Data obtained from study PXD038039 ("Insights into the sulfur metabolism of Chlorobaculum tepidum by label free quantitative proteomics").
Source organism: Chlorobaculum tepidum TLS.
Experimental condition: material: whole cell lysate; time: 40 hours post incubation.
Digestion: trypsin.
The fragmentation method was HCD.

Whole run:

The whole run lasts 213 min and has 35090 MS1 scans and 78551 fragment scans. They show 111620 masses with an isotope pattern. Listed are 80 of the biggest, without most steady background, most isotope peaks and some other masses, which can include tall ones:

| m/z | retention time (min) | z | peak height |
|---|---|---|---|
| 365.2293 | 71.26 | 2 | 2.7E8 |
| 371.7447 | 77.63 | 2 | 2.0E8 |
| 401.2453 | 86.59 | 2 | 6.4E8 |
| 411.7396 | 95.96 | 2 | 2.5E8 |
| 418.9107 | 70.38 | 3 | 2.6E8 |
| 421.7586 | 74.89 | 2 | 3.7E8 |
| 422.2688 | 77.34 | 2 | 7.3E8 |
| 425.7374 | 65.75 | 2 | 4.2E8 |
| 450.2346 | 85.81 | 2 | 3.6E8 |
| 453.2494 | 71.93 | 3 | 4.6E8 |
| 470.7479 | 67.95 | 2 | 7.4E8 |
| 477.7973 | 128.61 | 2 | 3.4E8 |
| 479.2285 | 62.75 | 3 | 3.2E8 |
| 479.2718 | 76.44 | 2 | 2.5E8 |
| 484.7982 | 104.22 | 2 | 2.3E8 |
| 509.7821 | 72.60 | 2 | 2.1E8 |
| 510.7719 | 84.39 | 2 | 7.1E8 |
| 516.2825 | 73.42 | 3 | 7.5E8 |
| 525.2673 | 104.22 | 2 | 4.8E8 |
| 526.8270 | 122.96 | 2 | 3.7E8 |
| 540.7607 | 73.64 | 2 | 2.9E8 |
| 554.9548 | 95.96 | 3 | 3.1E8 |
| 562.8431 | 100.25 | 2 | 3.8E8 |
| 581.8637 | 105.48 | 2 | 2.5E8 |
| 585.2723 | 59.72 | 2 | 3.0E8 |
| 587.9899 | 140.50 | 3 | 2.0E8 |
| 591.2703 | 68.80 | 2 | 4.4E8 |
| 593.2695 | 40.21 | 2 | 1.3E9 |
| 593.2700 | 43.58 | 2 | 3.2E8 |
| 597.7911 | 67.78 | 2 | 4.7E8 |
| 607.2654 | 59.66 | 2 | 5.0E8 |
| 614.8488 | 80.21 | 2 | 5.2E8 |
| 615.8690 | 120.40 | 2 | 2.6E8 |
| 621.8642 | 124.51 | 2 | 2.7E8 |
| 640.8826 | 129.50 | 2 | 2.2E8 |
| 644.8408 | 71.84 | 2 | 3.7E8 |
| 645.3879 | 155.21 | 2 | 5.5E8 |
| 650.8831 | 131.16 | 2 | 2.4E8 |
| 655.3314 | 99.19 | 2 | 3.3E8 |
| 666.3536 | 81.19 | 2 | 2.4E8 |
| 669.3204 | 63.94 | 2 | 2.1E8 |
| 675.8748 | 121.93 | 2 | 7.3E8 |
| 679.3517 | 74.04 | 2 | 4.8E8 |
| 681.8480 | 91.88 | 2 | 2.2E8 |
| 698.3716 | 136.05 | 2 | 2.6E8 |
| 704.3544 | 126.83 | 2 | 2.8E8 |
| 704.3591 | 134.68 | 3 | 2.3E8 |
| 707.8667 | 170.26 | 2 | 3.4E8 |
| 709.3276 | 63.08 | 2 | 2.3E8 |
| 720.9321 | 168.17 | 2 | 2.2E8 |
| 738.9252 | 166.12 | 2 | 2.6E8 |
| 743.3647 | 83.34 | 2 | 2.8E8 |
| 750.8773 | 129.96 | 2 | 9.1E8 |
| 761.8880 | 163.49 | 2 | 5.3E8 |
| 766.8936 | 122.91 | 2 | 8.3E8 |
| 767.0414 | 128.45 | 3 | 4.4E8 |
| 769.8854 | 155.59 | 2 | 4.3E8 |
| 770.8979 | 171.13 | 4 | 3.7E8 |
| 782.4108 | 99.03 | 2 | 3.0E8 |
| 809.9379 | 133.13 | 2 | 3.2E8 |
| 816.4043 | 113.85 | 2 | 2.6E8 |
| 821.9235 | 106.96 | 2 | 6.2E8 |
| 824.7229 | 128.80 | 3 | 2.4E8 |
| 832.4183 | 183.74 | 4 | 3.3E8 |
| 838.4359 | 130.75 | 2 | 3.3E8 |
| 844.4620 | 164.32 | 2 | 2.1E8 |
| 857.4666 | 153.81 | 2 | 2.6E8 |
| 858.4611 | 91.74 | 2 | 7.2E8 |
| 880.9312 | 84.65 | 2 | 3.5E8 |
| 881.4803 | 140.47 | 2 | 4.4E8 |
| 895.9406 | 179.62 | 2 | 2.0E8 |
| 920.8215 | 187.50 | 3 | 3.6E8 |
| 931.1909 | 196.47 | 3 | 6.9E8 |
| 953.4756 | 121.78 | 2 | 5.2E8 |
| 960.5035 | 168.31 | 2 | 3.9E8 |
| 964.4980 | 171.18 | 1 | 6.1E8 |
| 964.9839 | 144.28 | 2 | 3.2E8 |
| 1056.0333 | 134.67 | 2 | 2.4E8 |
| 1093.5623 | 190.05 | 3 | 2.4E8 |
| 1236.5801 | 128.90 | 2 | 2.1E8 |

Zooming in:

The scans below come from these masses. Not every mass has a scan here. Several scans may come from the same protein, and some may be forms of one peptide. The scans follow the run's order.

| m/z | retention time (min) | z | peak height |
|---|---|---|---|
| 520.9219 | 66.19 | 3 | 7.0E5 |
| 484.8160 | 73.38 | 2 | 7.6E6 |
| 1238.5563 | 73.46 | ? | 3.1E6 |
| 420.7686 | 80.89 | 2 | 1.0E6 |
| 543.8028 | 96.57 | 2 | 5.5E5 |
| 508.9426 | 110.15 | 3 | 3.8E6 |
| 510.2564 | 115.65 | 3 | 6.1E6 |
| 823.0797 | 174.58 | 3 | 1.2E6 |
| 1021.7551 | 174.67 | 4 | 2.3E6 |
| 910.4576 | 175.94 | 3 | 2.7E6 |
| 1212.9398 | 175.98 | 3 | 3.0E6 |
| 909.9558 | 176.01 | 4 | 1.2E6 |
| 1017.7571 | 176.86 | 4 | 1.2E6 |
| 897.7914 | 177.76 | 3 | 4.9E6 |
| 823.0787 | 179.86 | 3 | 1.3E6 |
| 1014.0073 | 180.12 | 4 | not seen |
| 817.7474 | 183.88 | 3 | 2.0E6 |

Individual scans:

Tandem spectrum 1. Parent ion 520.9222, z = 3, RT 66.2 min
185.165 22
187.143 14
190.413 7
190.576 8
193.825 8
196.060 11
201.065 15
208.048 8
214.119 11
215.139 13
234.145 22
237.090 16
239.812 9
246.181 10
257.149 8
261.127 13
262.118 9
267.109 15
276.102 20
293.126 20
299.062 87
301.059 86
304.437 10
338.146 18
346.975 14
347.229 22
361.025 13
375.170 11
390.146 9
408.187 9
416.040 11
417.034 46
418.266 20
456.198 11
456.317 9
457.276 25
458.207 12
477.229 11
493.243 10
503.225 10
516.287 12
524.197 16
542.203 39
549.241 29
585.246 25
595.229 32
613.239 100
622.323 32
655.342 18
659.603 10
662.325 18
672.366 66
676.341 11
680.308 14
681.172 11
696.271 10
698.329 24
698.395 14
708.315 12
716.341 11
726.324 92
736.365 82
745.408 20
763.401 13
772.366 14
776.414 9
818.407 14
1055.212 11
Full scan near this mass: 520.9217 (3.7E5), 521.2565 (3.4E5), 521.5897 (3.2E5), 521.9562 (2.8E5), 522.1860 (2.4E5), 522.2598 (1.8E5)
Fragment ions: 613.24 -> b6 | 726.32 -> b7 | 736.37 -> y7 | 672.37 -> y7-CH4SO | 542.20 -> b5 | 595.23 -> b6-H2O | 622.32 -> y6 | 549.24 -> b6-CH4SO | 585.25 -> a6 | 698.33 -> a7 | 234.15 -> y2 | 347.23 -> y3 | 276.10 -> int(AM[Oxidation]G) | 418.27 -> y4 | 662.33 -> b7-CH4SO | 338.15 -> b3 | 524.20 -> b5-H2O | 267.11 -> b2 | 818.41 -> y8-NH3 | 708.32 -> b7-H2O | 390.15 -> int(NGM[Oxidation]A)
ID: EHAM[Oxidation]GALVNGM[Oxidation]ALSK - 0.99

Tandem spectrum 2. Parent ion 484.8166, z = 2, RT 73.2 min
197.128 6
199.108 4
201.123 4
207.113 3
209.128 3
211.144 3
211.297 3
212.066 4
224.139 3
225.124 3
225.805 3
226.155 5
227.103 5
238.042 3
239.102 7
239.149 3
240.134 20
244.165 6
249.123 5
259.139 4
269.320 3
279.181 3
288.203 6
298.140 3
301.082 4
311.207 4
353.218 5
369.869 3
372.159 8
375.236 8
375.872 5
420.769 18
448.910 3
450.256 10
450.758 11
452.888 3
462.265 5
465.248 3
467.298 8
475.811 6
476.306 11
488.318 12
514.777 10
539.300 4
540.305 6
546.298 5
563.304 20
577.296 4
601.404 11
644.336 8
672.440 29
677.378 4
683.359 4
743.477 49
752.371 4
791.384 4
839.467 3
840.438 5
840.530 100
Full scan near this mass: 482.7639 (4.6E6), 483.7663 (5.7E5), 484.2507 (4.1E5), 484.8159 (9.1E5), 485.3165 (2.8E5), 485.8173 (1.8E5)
Fragment ions: 840.53 -> y8 | 743.48 -> y7 | 672.44 -> y6 | 240.13 -> int(PAA) | 420.77 -> y8++ | 488.32 -> y4 | 476.31 -> prec-NH3++ | 601.40 -> y5 | 475.81 -> prec-H2O++ | 353.22 -> int(PAAL) | 226.16 -> b2 | 259.14 -> y2-NH3 | 279.18 -> b3-H2O | 209.13 -> b2-NH3
ID: KPAALVLTR - 0.99

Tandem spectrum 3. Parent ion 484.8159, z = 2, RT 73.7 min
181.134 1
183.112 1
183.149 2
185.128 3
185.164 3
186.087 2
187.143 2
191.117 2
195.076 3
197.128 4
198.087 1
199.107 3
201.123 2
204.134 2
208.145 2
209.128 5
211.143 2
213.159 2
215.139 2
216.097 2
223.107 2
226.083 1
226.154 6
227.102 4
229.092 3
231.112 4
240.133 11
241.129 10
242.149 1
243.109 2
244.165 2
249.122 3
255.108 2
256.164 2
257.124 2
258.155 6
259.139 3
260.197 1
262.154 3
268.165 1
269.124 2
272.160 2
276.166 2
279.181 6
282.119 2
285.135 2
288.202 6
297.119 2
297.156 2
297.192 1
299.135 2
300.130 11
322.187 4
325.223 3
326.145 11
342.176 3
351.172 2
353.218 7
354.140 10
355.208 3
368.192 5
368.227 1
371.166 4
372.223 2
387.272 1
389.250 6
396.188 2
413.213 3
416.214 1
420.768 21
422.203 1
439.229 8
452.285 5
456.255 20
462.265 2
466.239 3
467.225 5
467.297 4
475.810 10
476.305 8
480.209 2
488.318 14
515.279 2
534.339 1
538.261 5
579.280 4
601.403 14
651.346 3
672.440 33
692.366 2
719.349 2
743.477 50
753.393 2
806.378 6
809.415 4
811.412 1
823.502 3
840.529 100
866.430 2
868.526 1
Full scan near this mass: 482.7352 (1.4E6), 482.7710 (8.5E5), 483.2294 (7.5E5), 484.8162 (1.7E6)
Same precursor as scan 2. Recurring here: that scan's b2, y4, y5, y6, y7, y8 and y8++.
Fragment ions: 840.53 -> y8 | 743.48 -> y7 | 672.44 -> y6 | 420.77 -> y8++ | 601.40 -> y5 | 488.32 -> y4 | 240.13 -> int(PAA) | 475.81 -> prec-H2O++ | 476.31 -> prec-NH3++ | 353.22 -> int(PAAL) | 258.16 -> y2-H2O | 389.25 -> y3 | 279.18 -> b3-H2O | 226.15 -> b2 | 209.13 -> b2-NH3 | 452.29 -> int(PAALV) | 197.13 -> int(LT-H2O) | 185.13 -> int(AL) | 259.14 -> y2-NH3 | 823.50 -> y8-NH3 | 185.16 -> int(LV-CO) | 213.16 -> int(LV) | 276.17 -> y2 | 208.15 -> b2-H2O | 187.14 -> int(LT-CO) | 372.22 -> y3-NH3 | 215.14 -> int(LT) | 256.16 -> int(AAL) | 297.19 -> b3 | 368.23 -> b4
ID: KPAALVLTR - 0.99
Probably mixed in: EFIVEM[Oxidation]GK/2 at m/z 484.74, with 204.13 -> y2 | 351.17 -> y3 | 480.21 -> y4 | 579.28 -> y5 | 692.37 -> y6

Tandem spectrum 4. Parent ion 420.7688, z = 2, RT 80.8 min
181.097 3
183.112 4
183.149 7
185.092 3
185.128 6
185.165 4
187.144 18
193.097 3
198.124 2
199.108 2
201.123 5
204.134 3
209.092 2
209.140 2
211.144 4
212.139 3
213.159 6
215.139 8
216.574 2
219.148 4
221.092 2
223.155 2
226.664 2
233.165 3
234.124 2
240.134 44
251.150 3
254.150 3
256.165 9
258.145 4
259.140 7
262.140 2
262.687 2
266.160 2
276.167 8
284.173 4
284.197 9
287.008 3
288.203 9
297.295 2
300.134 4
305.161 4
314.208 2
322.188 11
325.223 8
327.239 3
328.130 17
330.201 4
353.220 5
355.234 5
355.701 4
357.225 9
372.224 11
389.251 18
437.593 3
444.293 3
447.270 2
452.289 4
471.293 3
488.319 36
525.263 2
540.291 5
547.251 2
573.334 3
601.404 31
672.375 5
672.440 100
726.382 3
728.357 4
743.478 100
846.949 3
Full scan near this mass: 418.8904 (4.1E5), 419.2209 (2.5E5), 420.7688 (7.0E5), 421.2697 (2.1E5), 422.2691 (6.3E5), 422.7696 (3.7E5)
Against scan 3, the neutral mass is about 128.09 Da lighter. Recurring here: that scan's y2, y3, y4, y5, y6 and y7. Moved by the same mass: that scan's b4 to 240.13 (b3 here).
Fragment ions: 672.44 -> y6 | 743.48 -> y7 | 240.13 -> b3 | 488.32 -> y4 | 601.40 -> y5 | 187.14 -> int(LT-CO) | 389.25 -> y3 | 372.22 -> y3-NH3 | 256.17 -> int(AAL) | 284.20 -> int(ALV) | 276.17 -> y2 | 215.14 -> int(LT) | 325.22 -> a4 | 259.14 -> y2-NH3 | 185.13 -> int(AL) | 213.16 -> int(LV) | 355.23 -> int(AALV) | 353.22 -> b4 | 185.17 -> int(LV-CO) | 452.29 -> b5 | 471.29 -> y4-NH3 | 212.14 -> a3 | 314.21 -> int(VLT)
ID: PAALVLTR - 0.99

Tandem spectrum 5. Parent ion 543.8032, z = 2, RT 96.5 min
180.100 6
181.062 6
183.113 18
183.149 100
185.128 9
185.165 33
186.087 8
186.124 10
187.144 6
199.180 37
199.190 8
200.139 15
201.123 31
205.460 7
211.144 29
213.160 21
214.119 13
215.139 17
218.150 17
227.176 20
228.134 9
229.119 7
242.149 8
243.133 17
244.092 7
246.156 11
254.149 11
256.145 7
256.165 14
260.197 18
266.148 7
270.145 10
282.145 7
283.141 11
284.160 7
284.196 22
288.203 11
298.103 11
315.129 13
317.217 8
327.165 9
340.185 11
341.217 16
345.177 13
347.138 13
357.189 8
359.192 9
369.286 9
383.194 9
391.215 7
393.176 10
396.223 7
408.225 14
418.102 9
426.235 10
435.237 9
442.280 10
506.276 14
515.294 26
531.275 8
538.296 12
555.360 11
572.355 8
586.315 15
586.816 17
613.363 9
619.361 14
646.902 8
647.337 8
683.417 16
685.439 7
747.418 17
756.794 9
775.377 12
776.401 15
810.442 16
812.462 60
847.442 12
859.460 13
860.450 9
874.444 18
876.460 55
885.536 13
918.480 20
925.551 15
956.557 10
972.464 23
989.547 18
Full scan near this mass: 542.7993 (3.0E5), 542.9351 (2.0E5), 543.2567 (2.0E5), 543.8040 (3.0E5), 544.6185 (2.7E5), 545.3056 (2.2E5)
Fragment ions: 183.15 -> a2 | 812.46 -> y7-CH4SO | 876.46 -> y7 | 211.14 -> b2 | 989.55 -> y8 | 747.42 -> y6 | 683.42 -> y6-CH4SO | 925.55 -> y8-CH4SO | 506.28 -> y4 | 619.36 -> y5 | 555.36 -> y5-CH4SO | 288.20 -> y2 | 340.19 -> b3 | 442.28 -> y4-CH4SO | 435.24 -> y3
ID: PIEQLAM[Oxidation]LR - 0.99

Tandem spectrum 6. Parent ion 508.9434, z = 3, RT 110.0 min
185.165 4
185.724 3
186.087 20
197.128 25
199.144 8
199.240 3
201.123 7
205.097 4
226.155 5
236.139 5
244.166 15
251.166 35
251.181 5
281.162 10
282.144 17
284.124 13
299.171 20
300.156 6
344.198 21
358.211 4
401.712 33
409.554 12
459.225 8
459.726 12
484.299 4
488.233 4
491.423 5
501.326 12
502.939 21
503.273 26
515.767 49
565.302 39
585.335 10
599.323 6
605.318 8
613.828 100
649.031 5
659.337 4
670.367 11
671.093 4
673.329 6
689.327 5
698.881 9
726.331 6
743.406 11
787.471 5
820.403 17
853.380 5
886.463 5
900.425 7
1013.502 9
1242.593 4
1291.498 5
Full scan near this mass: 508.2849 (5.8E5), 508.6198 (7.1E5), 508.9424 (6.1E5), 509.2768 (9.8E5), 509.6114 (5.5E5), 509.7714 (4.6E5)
Fragment ions: 613.83 -> y11++ | 515.77 -> y9++ | 565.30 -> y10++ | 251.17 -> y4++ | 401.71 -> y7++ | 503.27 -> prec-H2O+++ 13C | 197.13 -> int(PV) | 344.20 -> y6++ | 502.94 -> prec-H2O+++ | 299.17 -> b3 | 186.09 -> b2 | 282.14 -> b3-NH3 | 409.55 -> y11+++ | 501.33 -> y4 | 670.37 -> y12++ | 281.16 -> b3-H2O | 1013.50 -> y9-NH3 | 698.88 -> y13++ | 605.32 -> y11-NH3++ | 459.23 -> y8++ | 900.43 -> y8-NH3 | 599.32 -> y5-NH3 | 484.30 -> y4-NH3
ID: QGLPVLDDADGRLR - 0.99

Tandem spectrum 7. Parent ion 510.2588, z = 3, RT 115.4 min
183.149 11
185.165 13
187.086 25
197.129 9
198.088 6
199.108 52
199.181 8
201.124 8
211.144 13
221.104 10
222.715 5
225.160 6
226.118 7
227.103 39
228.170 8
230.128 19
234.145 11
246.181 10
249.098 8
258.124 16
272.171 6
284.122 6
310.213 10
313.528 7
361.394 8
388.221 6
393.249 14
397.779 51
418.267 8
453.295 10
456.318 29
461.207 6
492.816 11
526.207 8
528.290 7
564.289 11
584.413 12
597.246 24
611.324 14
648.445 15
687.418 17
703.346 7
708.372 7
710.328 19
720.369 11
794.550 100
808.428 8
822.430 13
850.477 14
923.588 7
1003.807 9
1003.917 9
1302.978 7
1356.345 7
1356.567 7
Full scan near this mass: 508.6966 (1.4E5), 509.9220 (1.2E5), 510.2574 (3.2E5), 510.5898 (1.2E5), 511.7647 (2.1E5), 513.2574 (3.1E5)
Fragment ions: 597.25 -> b6 | 710.33 -> b7 | 234.15 -> y2 | 720.37 -> y7 | 249.10 -> b2-H2O | 526.21 -> b5 | 418.27 -> y4 | 201.12 -> y4-NH3++ | 703.35 -> y7-NH3
ID: EHAMGALVNGMALSK - 0.90

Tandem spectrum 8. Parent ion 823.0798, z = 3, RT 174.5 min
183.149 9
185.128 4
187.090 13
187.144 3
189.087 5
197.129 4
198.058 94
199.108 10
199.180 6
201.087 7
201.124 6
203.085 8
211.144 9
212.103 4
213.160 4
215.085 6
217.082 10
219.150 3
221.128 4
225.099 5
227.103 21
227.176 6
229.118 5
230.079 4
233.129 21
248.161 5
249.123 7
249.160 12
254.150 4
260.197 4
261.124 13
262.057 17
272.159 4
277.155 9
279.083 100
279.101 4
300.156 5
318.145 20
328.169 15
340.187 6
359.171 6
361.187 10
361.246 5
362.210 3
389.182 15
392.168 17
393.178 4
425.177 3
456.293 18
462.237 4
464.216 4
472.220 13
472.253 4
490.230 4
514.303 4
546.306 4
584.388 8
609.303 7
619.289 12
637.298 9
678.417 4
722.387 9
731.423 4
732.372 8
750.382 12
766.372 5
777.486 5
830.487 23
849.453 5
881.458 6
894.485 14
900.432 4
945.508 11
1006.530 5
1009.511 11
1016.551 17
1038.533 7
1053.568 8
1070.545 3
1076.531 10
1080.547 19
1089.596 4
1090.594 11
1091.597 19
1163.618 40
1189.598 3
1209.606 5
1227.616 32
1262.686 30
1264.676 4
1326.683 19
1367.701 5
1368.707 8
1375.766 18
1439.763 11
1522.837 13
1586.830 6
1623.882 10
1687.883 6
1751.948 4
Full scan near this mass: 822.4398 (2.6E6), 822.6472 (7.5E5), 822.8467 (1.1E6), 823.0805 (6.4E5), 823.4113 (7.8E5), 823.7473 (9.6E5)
Fragment ions: 279.08 -> b2 | 1163.62 -> y10-CH4SO | 1227.62 -> y10 | 1262.69 -> y11-CH4SO | 830.49 -> y7-CH4SO | 318.15 -> int(PYG) | 1080.55 -> y9 | 1326.68 -> y11 | 1375.77 -> y12-CH4SO | 456.29 -> y4 | 1016.55 -> y9-CH4SO | 392.17 -> b3 | 328.17 -> b3-CH4SO | 389.18 -> int(PYGA) | 894.49 -> y7 | 1522.84 -> y13-CH4SO | 945.51 -> y8-CH4SO | 1009.51 -> y8 | 1439.76 -> y12 | 1623.88 -> y14-CH4SO | 637.30 -> int(PYGATF) | 584.39 -> y5 | 1038.53 -> y18++ | 215.09 -> b2-CH4SO | 1586.83 -> y13 | 1687.88 -> y14 | 1006.53 -> y18-CH4SO++ | 1209.61 -> y10-H2O | 1751.95 -> y16-CH4SO | 490.23 -> int(PYGAT) | 393.18 -> int(YGAT) | 731.42 -> y6 | 362.21 -> int(TFL)
ID: MM[Oxidation]IPYGATFLVFADYM[Oxidation]KPALR - 0.70; M[Oxidation]MIPYGATFLVFADYM[Oxidation]KPALR - 0.25

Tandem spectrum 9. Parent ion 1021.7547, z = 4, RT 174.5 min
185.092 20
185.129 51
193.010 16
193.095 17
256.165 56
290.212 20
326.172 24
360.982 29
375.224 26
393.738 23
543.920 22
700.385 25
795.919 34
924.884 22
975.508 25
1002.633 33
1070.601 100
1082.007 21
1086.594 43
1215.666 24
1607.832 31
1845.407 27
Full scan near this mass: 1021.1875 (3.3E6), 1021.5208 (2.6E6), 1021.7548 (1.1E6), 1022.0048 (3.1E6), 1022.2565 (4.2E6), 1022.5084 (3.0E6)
Fragment ions: 1070.60 -> y9 | 256.17 -> b3 | 185.13 -> b2 | 795.92 -> y14++
ID: IAAM[Oxidation]M[Oxidation]QSPSIFIFTHDSIGLGEDGPTHQPIEQLAMLR - 0.35; IAAMM[Oxidation]QSPSIFIFTHDSIGLGEDGPTHQPIEQLAM[Oxidation]LR - 0.15; IAAM[Oxidation]MQSPSIFIFTHDSIGLGEDGPTHQPIEQLAM[Oxidation]LR - 0.05

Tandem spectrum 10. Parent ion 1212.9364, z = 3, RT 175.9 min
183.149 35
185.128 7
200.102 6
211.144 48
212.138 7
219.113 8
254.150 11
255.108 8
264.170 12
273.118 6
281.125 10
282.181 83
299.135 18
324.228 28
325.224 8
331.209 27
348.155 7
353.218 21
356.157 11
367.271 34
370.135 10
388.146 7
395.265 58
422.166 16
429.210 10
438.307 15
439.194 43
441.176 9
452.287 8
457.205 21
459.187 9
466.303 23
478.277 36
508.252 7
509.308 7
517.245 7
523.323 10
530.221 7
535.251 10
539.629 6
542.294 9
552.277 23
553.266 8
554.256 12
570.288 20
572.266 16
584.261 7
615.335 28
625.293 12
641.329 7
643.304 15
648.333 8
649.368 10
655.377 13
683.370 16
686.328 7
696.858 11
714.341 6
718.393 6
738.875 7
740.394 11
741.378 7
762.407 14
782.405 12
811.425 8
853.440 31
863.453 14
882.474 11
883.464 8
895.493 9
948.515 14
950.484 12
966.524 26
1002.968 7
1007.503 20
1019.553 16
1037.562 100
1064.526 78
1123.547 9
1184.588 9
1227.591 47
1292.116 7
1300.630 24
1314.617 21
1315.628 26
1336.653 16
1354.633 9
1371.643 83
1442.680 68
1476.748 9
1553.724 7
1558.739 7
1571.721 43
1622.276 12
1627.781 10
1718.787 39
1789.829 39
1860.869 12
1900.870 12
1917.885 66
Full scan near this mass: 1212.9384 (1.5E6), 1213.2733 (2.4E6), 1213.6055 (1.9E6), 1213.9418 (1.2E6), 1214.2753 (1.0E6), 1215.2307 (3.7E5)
Fragment ions: 1037.56 -> b12 | 1371.64 -> y13 | 282.18 -> b3 | 1064.53 -> y10 | 1442.68 -> y14 | 1917.89 -> y19 | 395.27 -> b4 | 211.14 -> int(PL) | 1227.59 -> y11 | 1571.72 -> y15 | 1789.83 -> y17 | 1718.79 -> y16 | 478.28 -> y4 | 183.15 -> int(PL-CO) | 367.27 -> a4 | 853.44 -> b10 | 615.34 -> y5 | 324.23 -> int(PLL) | 331.21 -> y3 | 966.52 -> b11 | 1315.63 -> y12 13C | 1300.63 -> y26++ | 466.30 -> b5 | 457.21 -> int(PSNGT) | 1314.62 -> y12 | 570.29 -> int(PSNGTL) | 1007.50 -> y9 | 299.14 -> int(PSN) | 1019.55 -> b12-H2O | 438.31 -> a5 | 948.52 -> b11-H2O | 863.45 -> y7 | 762.41 -> y6 | 1900.87 -> y19-NH3 | 1860.87 -> y18 | 264.17 -> b3-H2O | 950.48 -> y8 | 356.16 -> int(PSNG) | 281.13 -> int(PSN-H2O) | 649.37 -> b8-H2O | 523.32 -> b6 | 255.11 -> int(NGT-H2O) | 452.29 -> int(PLLAG) | 219.11 -> int(AF) | 185.13 -> int(LA) | 1553.72 -> y15-H2O | 348.16 -> int(AFE) | 509.31 -> int(PLLAGG) | 686.33 -> y13++ | 1292.12 -> y26-NH3++ | 200.10 -> int(GAA) | 273.12 -> int(NGT)
ID: APLLAGGSADLAPSNGTLIGAAFEAGSYGGSTFHFGVR - 0.99

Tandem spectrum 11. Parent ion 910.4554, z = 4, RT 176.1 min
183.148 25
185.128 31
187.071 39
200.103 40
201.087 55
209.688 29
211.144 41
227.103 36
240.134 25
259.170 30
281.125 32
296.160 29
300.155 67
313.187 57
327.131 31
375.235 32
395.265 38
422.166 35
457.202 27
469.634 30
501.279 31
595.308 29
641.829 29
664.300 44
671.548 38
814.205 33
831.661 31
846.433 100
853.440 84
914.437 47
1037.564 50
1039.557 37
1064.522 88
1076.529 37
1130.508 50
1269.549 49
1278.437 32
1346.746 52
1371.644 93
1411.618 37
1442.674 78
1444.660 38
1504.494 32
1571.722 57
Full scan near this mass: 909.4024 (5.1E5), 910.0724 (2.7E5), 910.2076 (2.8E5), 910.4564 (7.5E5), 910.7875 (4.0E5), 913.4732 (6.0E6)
Fragment ions: 846.43 -> y7-NH3 | 1371.64 -> y13 | 1064.52 -> y10 | 853.44 -> b10 | 1442.67 -> y14 | 300.16 -> int(ADL) | 1571.72 -> y15 | 313.19 -> int(IGAA) | 1037.56 -> b12 | 200.10 -> int(GAA) | 395.27 -> b4
ID: APLLAGGSADLAPSN[Deamidated]GTLIGAAFEAGSYGGSTFHFGVR selected as M+1 - 0.55; APLLAGGSADLAPSNGTLIGAAFEAGSYGGSTFHFGVR selected as M+2 - 0.05

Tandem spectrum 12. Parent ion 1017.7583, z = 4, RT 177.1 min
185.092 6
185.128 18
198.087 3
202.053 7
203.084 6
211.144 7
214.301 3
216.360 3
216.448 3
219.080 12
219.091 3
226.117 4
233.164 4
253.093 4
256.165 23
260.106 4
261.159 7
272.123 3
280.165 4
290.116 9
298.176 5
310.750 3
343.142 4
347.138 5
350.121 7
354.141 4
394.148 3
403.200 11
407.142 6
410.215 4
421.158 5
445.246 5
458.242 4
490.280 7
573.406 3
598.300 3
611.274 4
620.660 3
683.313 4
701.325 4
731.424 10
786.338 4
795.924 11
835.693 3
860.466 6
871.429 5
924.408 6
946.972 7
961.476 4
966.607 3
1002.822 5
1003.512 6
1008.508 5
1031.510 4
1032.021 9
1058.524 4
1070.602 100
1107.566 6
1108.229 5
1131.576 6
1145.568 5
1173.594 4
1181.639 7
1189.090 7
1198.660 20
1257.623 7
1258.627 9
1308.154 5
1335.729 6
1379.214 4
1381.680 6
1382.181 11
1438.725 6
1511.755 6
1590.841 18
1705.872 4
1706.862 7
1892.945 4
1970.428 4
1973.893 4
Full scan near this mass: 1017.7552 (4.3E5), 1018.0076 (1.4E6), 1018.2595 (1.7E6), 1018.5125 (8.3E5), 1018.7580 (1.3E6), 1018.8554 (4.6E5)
Fragment ions: 1070.60 -> y9 | 256.17 -> b3 | 1198.66 -> y10 | 1590.84 -> y14 | 185.13 -> b2 | 219.08 -> int(AM[Oxidation]) | 795.92 -> y14++ | 1382.18 -> y25++ 13C | 403.20 -> b4 | 731.42 -> y6 | 290.12 -> int(AAM[Oxidation]) | 1257.62 -> y23++ | 350.12 -> int(AM[Oxidation]M) | 1189.09 -> y22++ | 261.16 -> int(IF) | 211.14 -> int(PI) | 490.28 -> y4 | 1181.64 -> y10-NH3 | 1706.86 -> y15 13C | 860.47 -> y7 | 1335.73 -> y11 | 203.08 -> int(AM) | 407.14 -> int(M[Oxidation]MQ) | 1511.76 -> y27++ | 1131.58 -> y21++ | 185.09 -> int(SP) | 1381.68 -> y25++ | 1308.15 -> y24++ | 421.16 -> int(AAM[Oxidation]M) | 445.25 -> int(PSIF) | 347.14 -> int(MQS) | 298.18 -> int(PSI) | 233.16 -> int(IF-CO) | 1705.87 -> y15 | 253.09 -> int(HD) | 226.12 -> int(QP) | 280.17 -> int(PSI-H2O) | 354.14 -> int(THD) | 260.11 -> int(MQ) | 598.30 -> b6-CH4SO | 272.12 -> int(SPS)
ID: IAAM[Oxidation]MQSPSIFIFTHDSIGLGEDGPTHQPIEQLAMLR - 0.85; IAAMM[Oxidation]QSPSIFIFTHDSIGLGEDGPTHQPIEQLAMLR - 0.10

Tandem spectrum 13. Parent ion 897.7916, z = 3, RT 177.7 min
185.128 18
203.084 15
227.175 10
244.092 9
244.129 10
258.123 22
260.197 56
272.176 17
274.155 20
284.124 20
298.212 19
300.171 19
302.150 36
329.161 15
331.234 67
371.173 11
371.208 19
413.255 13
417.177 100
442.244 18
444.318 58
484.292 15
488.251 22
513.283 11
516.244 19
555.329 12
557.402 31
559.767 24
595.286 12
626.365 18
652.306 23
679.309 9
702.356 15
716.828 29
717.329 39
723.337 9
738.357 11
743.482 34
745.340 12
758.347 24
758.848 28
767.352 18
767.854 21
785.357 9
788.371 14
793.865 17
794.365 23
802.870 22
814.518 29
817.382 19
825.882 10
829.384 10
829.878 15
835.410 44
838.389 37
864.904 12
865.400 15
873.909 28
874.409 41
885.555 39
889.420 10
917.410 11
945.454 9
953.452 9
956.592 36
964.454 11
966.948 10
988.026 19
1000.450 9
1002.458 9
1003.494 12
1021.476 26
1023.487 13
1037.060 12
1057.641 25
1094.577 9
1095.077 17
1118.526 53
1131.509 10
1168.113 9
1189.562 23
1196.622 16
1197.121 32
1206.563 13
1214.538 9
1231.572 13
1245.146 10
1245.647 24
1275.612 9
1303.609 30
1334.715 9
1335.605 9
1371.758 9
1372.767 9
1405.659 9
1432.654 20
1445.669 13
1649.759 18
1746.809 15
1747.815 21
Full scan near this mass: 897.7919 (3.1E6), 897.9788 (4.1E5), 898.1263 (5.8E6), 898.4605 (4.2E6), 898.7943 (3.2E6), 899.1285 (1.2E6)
Fragment ions: 417.18 -> int(PGFD) | 331.23 -> y3 | 444.32 -> y4 | 260.20 -> y2 | 885.56 -> y8 | 956.59 -> y9 | 302.15 -> int(PGF) | 743.48 -> y6 | 1197.12 -> y22++ 13C | 557.40 -> y5 | 814.52 -> y7 | 1057.64 -> y10 | 1245.65 -> y23++ 13C | 284.12 -> int(PAD) | 298.21 -> int(LLA) | 371.21 -> int(AWL) | 516.24 -> int(PGFDV) | 442.24 -> int(AAWL) | 1095.08 -> y20++ 13C | 1196.62 -> y22++ | 329.16 -> int(AAW) | 484.29 -> int(AWLL) | 203.08 -> b2 | 413.26 -> int(WLL) | 1037.06 -> y19++ | 244.13 -> int(TAA) | 1245.15 -> y23++ | 1372.77 -> y13 13C | 1371.76 -> y13 | 1094.58 -> y20++ | 679.31 -> int(PGFDVY) | 1168.11 -> y21++
ID: AMPGFDVYRPADANETAAAWLLALK - 0.99

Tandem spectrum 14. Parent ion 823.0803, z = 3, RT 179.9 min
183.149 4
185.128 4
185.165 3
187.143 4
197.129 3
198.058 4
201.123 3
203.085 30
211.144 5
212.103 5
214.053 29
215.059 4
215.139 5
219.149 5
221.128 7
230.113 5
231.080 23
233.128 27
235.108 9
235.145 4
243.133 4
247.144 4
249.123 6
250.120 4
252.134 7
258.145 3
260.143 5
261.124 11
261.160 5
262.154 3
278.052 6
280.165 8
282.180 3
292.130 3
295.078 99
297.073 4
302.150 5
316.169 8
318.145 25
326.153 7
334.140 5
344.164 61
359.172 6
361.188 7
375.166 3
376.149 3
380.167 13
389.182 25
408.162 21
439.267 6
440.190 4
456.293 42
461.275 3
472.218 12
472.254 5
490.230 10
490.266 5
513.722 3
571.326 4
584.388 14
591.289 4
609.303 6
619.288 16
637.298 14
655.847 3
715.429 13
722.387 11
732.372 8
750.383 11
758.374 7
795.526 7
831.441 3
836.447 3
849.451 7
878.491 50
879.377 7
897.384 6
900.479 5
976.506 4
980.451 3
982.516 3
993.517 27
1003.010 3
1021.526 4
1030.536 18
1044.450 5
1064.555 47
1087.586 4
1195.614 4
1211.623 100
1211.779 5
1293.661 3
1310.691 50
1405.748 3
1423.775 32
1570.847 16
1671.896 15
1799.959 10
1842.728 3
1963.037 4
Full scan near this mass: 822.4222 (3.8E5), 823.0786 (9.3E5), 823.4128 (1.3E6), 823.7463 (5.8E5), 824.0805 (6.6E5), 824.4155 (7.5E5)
Fragment ions: 1211.62 -> y10 | 295.08 -> b2 | 344.16 -> b3-CH4SO | 878.49 -> y7 | 1310.69 -> y11 | 1064.56 -> y9 | 456.29 -> y4 | 1423.78 -> y12 | 993.52 -> y8 | 233.13 -> int(PY-CO) | 318.15 -> int(PYG) | 389.18 -> int(PYGA) | 231.08 -> b2-CH4SO | 408.16 -> b3 | 1030.54 -> y18++ | 1570.85 -> y13 | 1671.90 -> y14 | 637.30 -> int(PYGATF) | 584.39 -> y5 | 380.17 -> a3 | 715.43 -> y6 | 261.12 -> int(PY) | 490.23 -> int(PYGAT) | 1799.96 -> y16 | 221.13 -> int(TF-CO) | 879.38 -> b8-H2O | 439.27 -> y4-NH3 | 897.38 -> b8 | 249.12 -> int(TF) | 212.10 -> int(GAT-H2O) | 261.16 -> int(FL) | 230.11 -> int(GAT) | 900.48 -> y16++ | 334.14 -> int(FAD) | 219.15 -> int(VF-CO) | 1044.45 -> b9 | 260.14 -> int(MK) | 211.14 -> int(IP) | 183.15 -> int(IP-CO) | 247.14 -> int(VF) | 1021.53 -> y18-H2O++ | 185.13 -> int(AL) | 980.45 -> b9-CH4SO | 655.85 -> y11++ | 282.18 -> int(PAL) | 836.45 -> y14++ | 292.13 -> int(YGA) | 1293.66 -> y11-NH3 | 461.28 -> int(TFLV)
ID: M[Oxidation]M[Oxidation]IPYGATFLVFADYMKPALR - 0.99

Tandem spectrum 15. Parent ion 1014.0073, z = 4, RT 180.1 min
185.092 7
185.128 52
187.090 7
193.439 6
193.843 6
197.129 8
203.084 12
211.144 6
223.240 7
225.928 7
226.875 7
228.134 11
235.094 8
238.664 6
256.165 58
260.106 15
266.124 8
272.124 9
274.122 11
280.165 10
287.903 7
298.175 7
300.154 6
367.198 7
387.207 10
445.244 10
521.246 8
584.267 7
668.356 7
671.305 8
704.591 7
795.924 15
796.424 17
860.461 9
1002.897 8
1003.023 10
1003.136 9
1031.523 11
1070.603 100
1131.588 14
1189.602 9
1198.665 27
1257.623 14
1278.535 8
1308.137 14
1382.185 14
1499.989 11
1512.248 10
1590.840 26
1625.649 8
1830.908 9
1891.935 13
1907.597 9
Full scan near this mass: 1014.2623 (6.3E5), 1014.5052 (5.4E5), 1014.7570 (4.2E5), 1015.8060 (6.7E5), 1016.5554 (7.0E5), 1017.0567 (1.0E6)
Fragment ions: 1070.60 -> y9 | 256.17 -> b3 | 185.13 -> b2 | 1198.67 -> y10 | 1590.84 -> y14 | 796.42 -> y14++ 13C | 260.11 -> int(MQ) | 795.92 -> y14++ | 1257.62 -> y23++ | 1131.59 -> y21++ | 1308.14 -> y24++ | 1891.94 -> y17 | 203.08 -> int(AM) | 274.12 -> int(AAM) | 228.13 -> int(GLG) | 1031.52 -> y19++ | 1003.02 -> y18++ | 445.24 -> int(PSIF) | 387.21 -> b4 | 280.17 -> int(PSI-H2O) | 860.46 -> y7 | 272.12 -> int(SPS) | 266.12 -> int(HQ) | 668.36 -> y11++ | 298.18 -> int(PSI) | 185.09 -> int(SP) | 211.14 -> int(PI) | 300.15 -> int(LGE)
ID: IAAMMQSPSIFIFTHDSIGLGEDGPTHQPIEQLAMLR selected as M+1 - 0.90

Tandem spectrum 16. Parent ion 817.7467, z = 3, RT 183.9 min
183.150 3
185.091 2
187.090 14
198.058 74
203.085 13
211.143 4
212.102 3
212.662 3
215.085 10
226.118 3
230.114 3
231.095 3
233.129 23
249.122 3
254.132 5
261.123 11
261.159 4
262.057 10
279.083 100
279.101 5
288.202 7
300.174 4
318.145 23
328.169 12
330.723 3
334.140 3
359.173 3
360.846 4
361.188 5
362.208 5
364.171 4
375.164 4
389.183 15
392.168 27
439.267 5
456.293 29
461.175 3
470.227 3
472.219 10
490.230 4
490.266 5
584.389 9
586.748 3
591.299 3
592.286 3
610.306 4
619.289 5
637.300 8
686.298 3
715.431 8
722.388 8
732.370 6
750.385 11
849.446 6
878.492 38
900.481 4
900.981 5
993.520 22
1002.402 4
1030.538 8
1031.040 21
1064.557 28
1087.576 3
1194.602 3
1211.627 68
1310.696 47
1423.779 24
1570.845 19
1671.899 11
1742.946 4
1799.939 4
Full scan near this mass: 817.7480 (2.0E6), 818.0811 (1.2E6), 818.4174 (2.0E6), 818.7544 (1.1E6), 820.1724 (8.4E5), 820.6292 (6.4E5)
Relative to scan 14, this peptide measures about 16.00 Da lighter. The peaks in common include that scan's y10, y11, y12, y13, y14, y16, y16++ and y18++. Moved by the same mass: scan 14's b2 to 279.08, b3 to 392.17.
Fragment ions: 279.08 -> b2 | 1211.63 -> y10 | 1310.70 -> y11 | 878.49 -> y7 | 456.29 -> y4 | 1064.56 -> y9 | 392.17 -> b3 | 1423.78 -> y12 | 233.13 -> int(PY-CO) | 318.15 -> int(PYG) | 993.52 -> y8 | 1570.85 -> y13 | 389.18 -> int(PYGA) | 328.17 -> b3-CH4SO | 261.12 -> int(PY) | 1671.90 -> y14 | 215.09 -> b2-CH4SO | 584.39 -> y5 | 715.43 -> y6 | 637.30 -> int(PYGATF) | 1030.54 -> y18++ | 288.20 -> y2 | 362.21 -> int(TFL) | 900.98 -> y16++ 13C | 439.27 -> y4-NH3 | 490.23 -> int(PYGAT) | 1742.95 -> y15 | 211.14 -> int(IP) | 364.17 -> a3 | 261.16 -> int(FL) | 1799.94 -> y16 | 900.48 -> y16++ | 1194.60 -> y10-NH3 | 212.10 -> int(GAT-H2O) | 334.14 -> int(FAD) | 183.15 -> int(IP-CO) | 230.11 -> int(GAT) | 249.12 -> int(TF)
ID: MM[Oxidation]IPYGATFLVFADYMKPALR - 0.75; M[Oxidation]MIPYGATFLVFADYMKPALR - 0.20

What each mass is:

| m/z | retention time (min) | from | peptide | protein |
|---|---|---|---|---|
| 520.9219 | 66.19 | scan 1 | EHAM[Oxidation]GALVNGM[Oxidation]ALSK | tkt |
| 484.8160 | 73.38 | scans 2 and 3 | KPAALVLTR | tkt |
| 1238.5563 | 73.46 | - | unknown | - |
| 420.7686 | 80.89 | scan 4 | PAALVLTR | tkt |
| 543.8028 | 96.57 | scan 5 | PIEQLAM[Oxidation]LR | tkt |
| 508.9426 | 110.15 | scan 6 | QGLPVLDDADGRLR | tkt |
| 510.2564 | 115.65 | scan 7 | EHAMGALVNGMALSK | tkt |
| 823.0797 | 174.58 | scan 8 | MM[Oxidation]IPYGATFLVFADYM[Oxidation]KPALR (site uncertain) | tkt |
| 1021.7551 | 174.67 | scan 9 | IAAM[Oxidation]M[Oxidation]QSPSIFIFTHDSIGLGEDGPTHQPIEQLAMLR (only a guess) | tkt, if the peptide is right |
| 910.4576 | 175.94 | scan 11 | APLLAGGSADLAPSN[Deamidated]GTLIGAAFEAGSYGGSTFHFGVR selected as M+1 (uncertain) | tkt, if the peptide is right |
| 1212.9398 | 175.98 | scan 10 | APLLAGGSADLAPSNGTLIGAAFEAGSYGGSTFHFGVR | tkt |
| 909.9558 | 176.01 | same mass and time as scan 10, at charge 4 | APLLAGGSADLAPSNGTLIGAAFEAGSYGGSTFHFGVR | tkt |
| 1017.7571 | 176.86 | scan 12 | IAAM[Oxidation]MQSPSIFIFTHDSIGLGEDGPTHQPIEQLAMLR (site uncertain) | tkt |
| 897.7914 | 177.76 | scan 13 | AMPGFDVYRPADANETAAAWLLALK | tkt |
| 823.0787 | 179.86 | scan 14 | M[Oxidation]M[Oxidation]IPYGATFLVFADYMKPALR | tkt |
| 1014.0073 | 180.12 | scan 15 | IAAMMQSPSIFIFTHDSIGLGEDGPTHQPIEQLAMLR selected as M+1 | tkt |
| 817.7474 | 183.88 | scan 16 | MM[Oxidation]IPYGATFLVFADYMKPALR (site uncertain) | tkt |

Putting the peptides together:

- Scans 1, 2, 3, 4, 5, 6, 7, 8, 10, 12, 13, 14, 15 and 16: 9 peptides of Transketolase (tkt, Q8KBB9). These scans cover residues 390-525 and 528-550 of its 688 residues. Scans 9 and 11 may belong here too.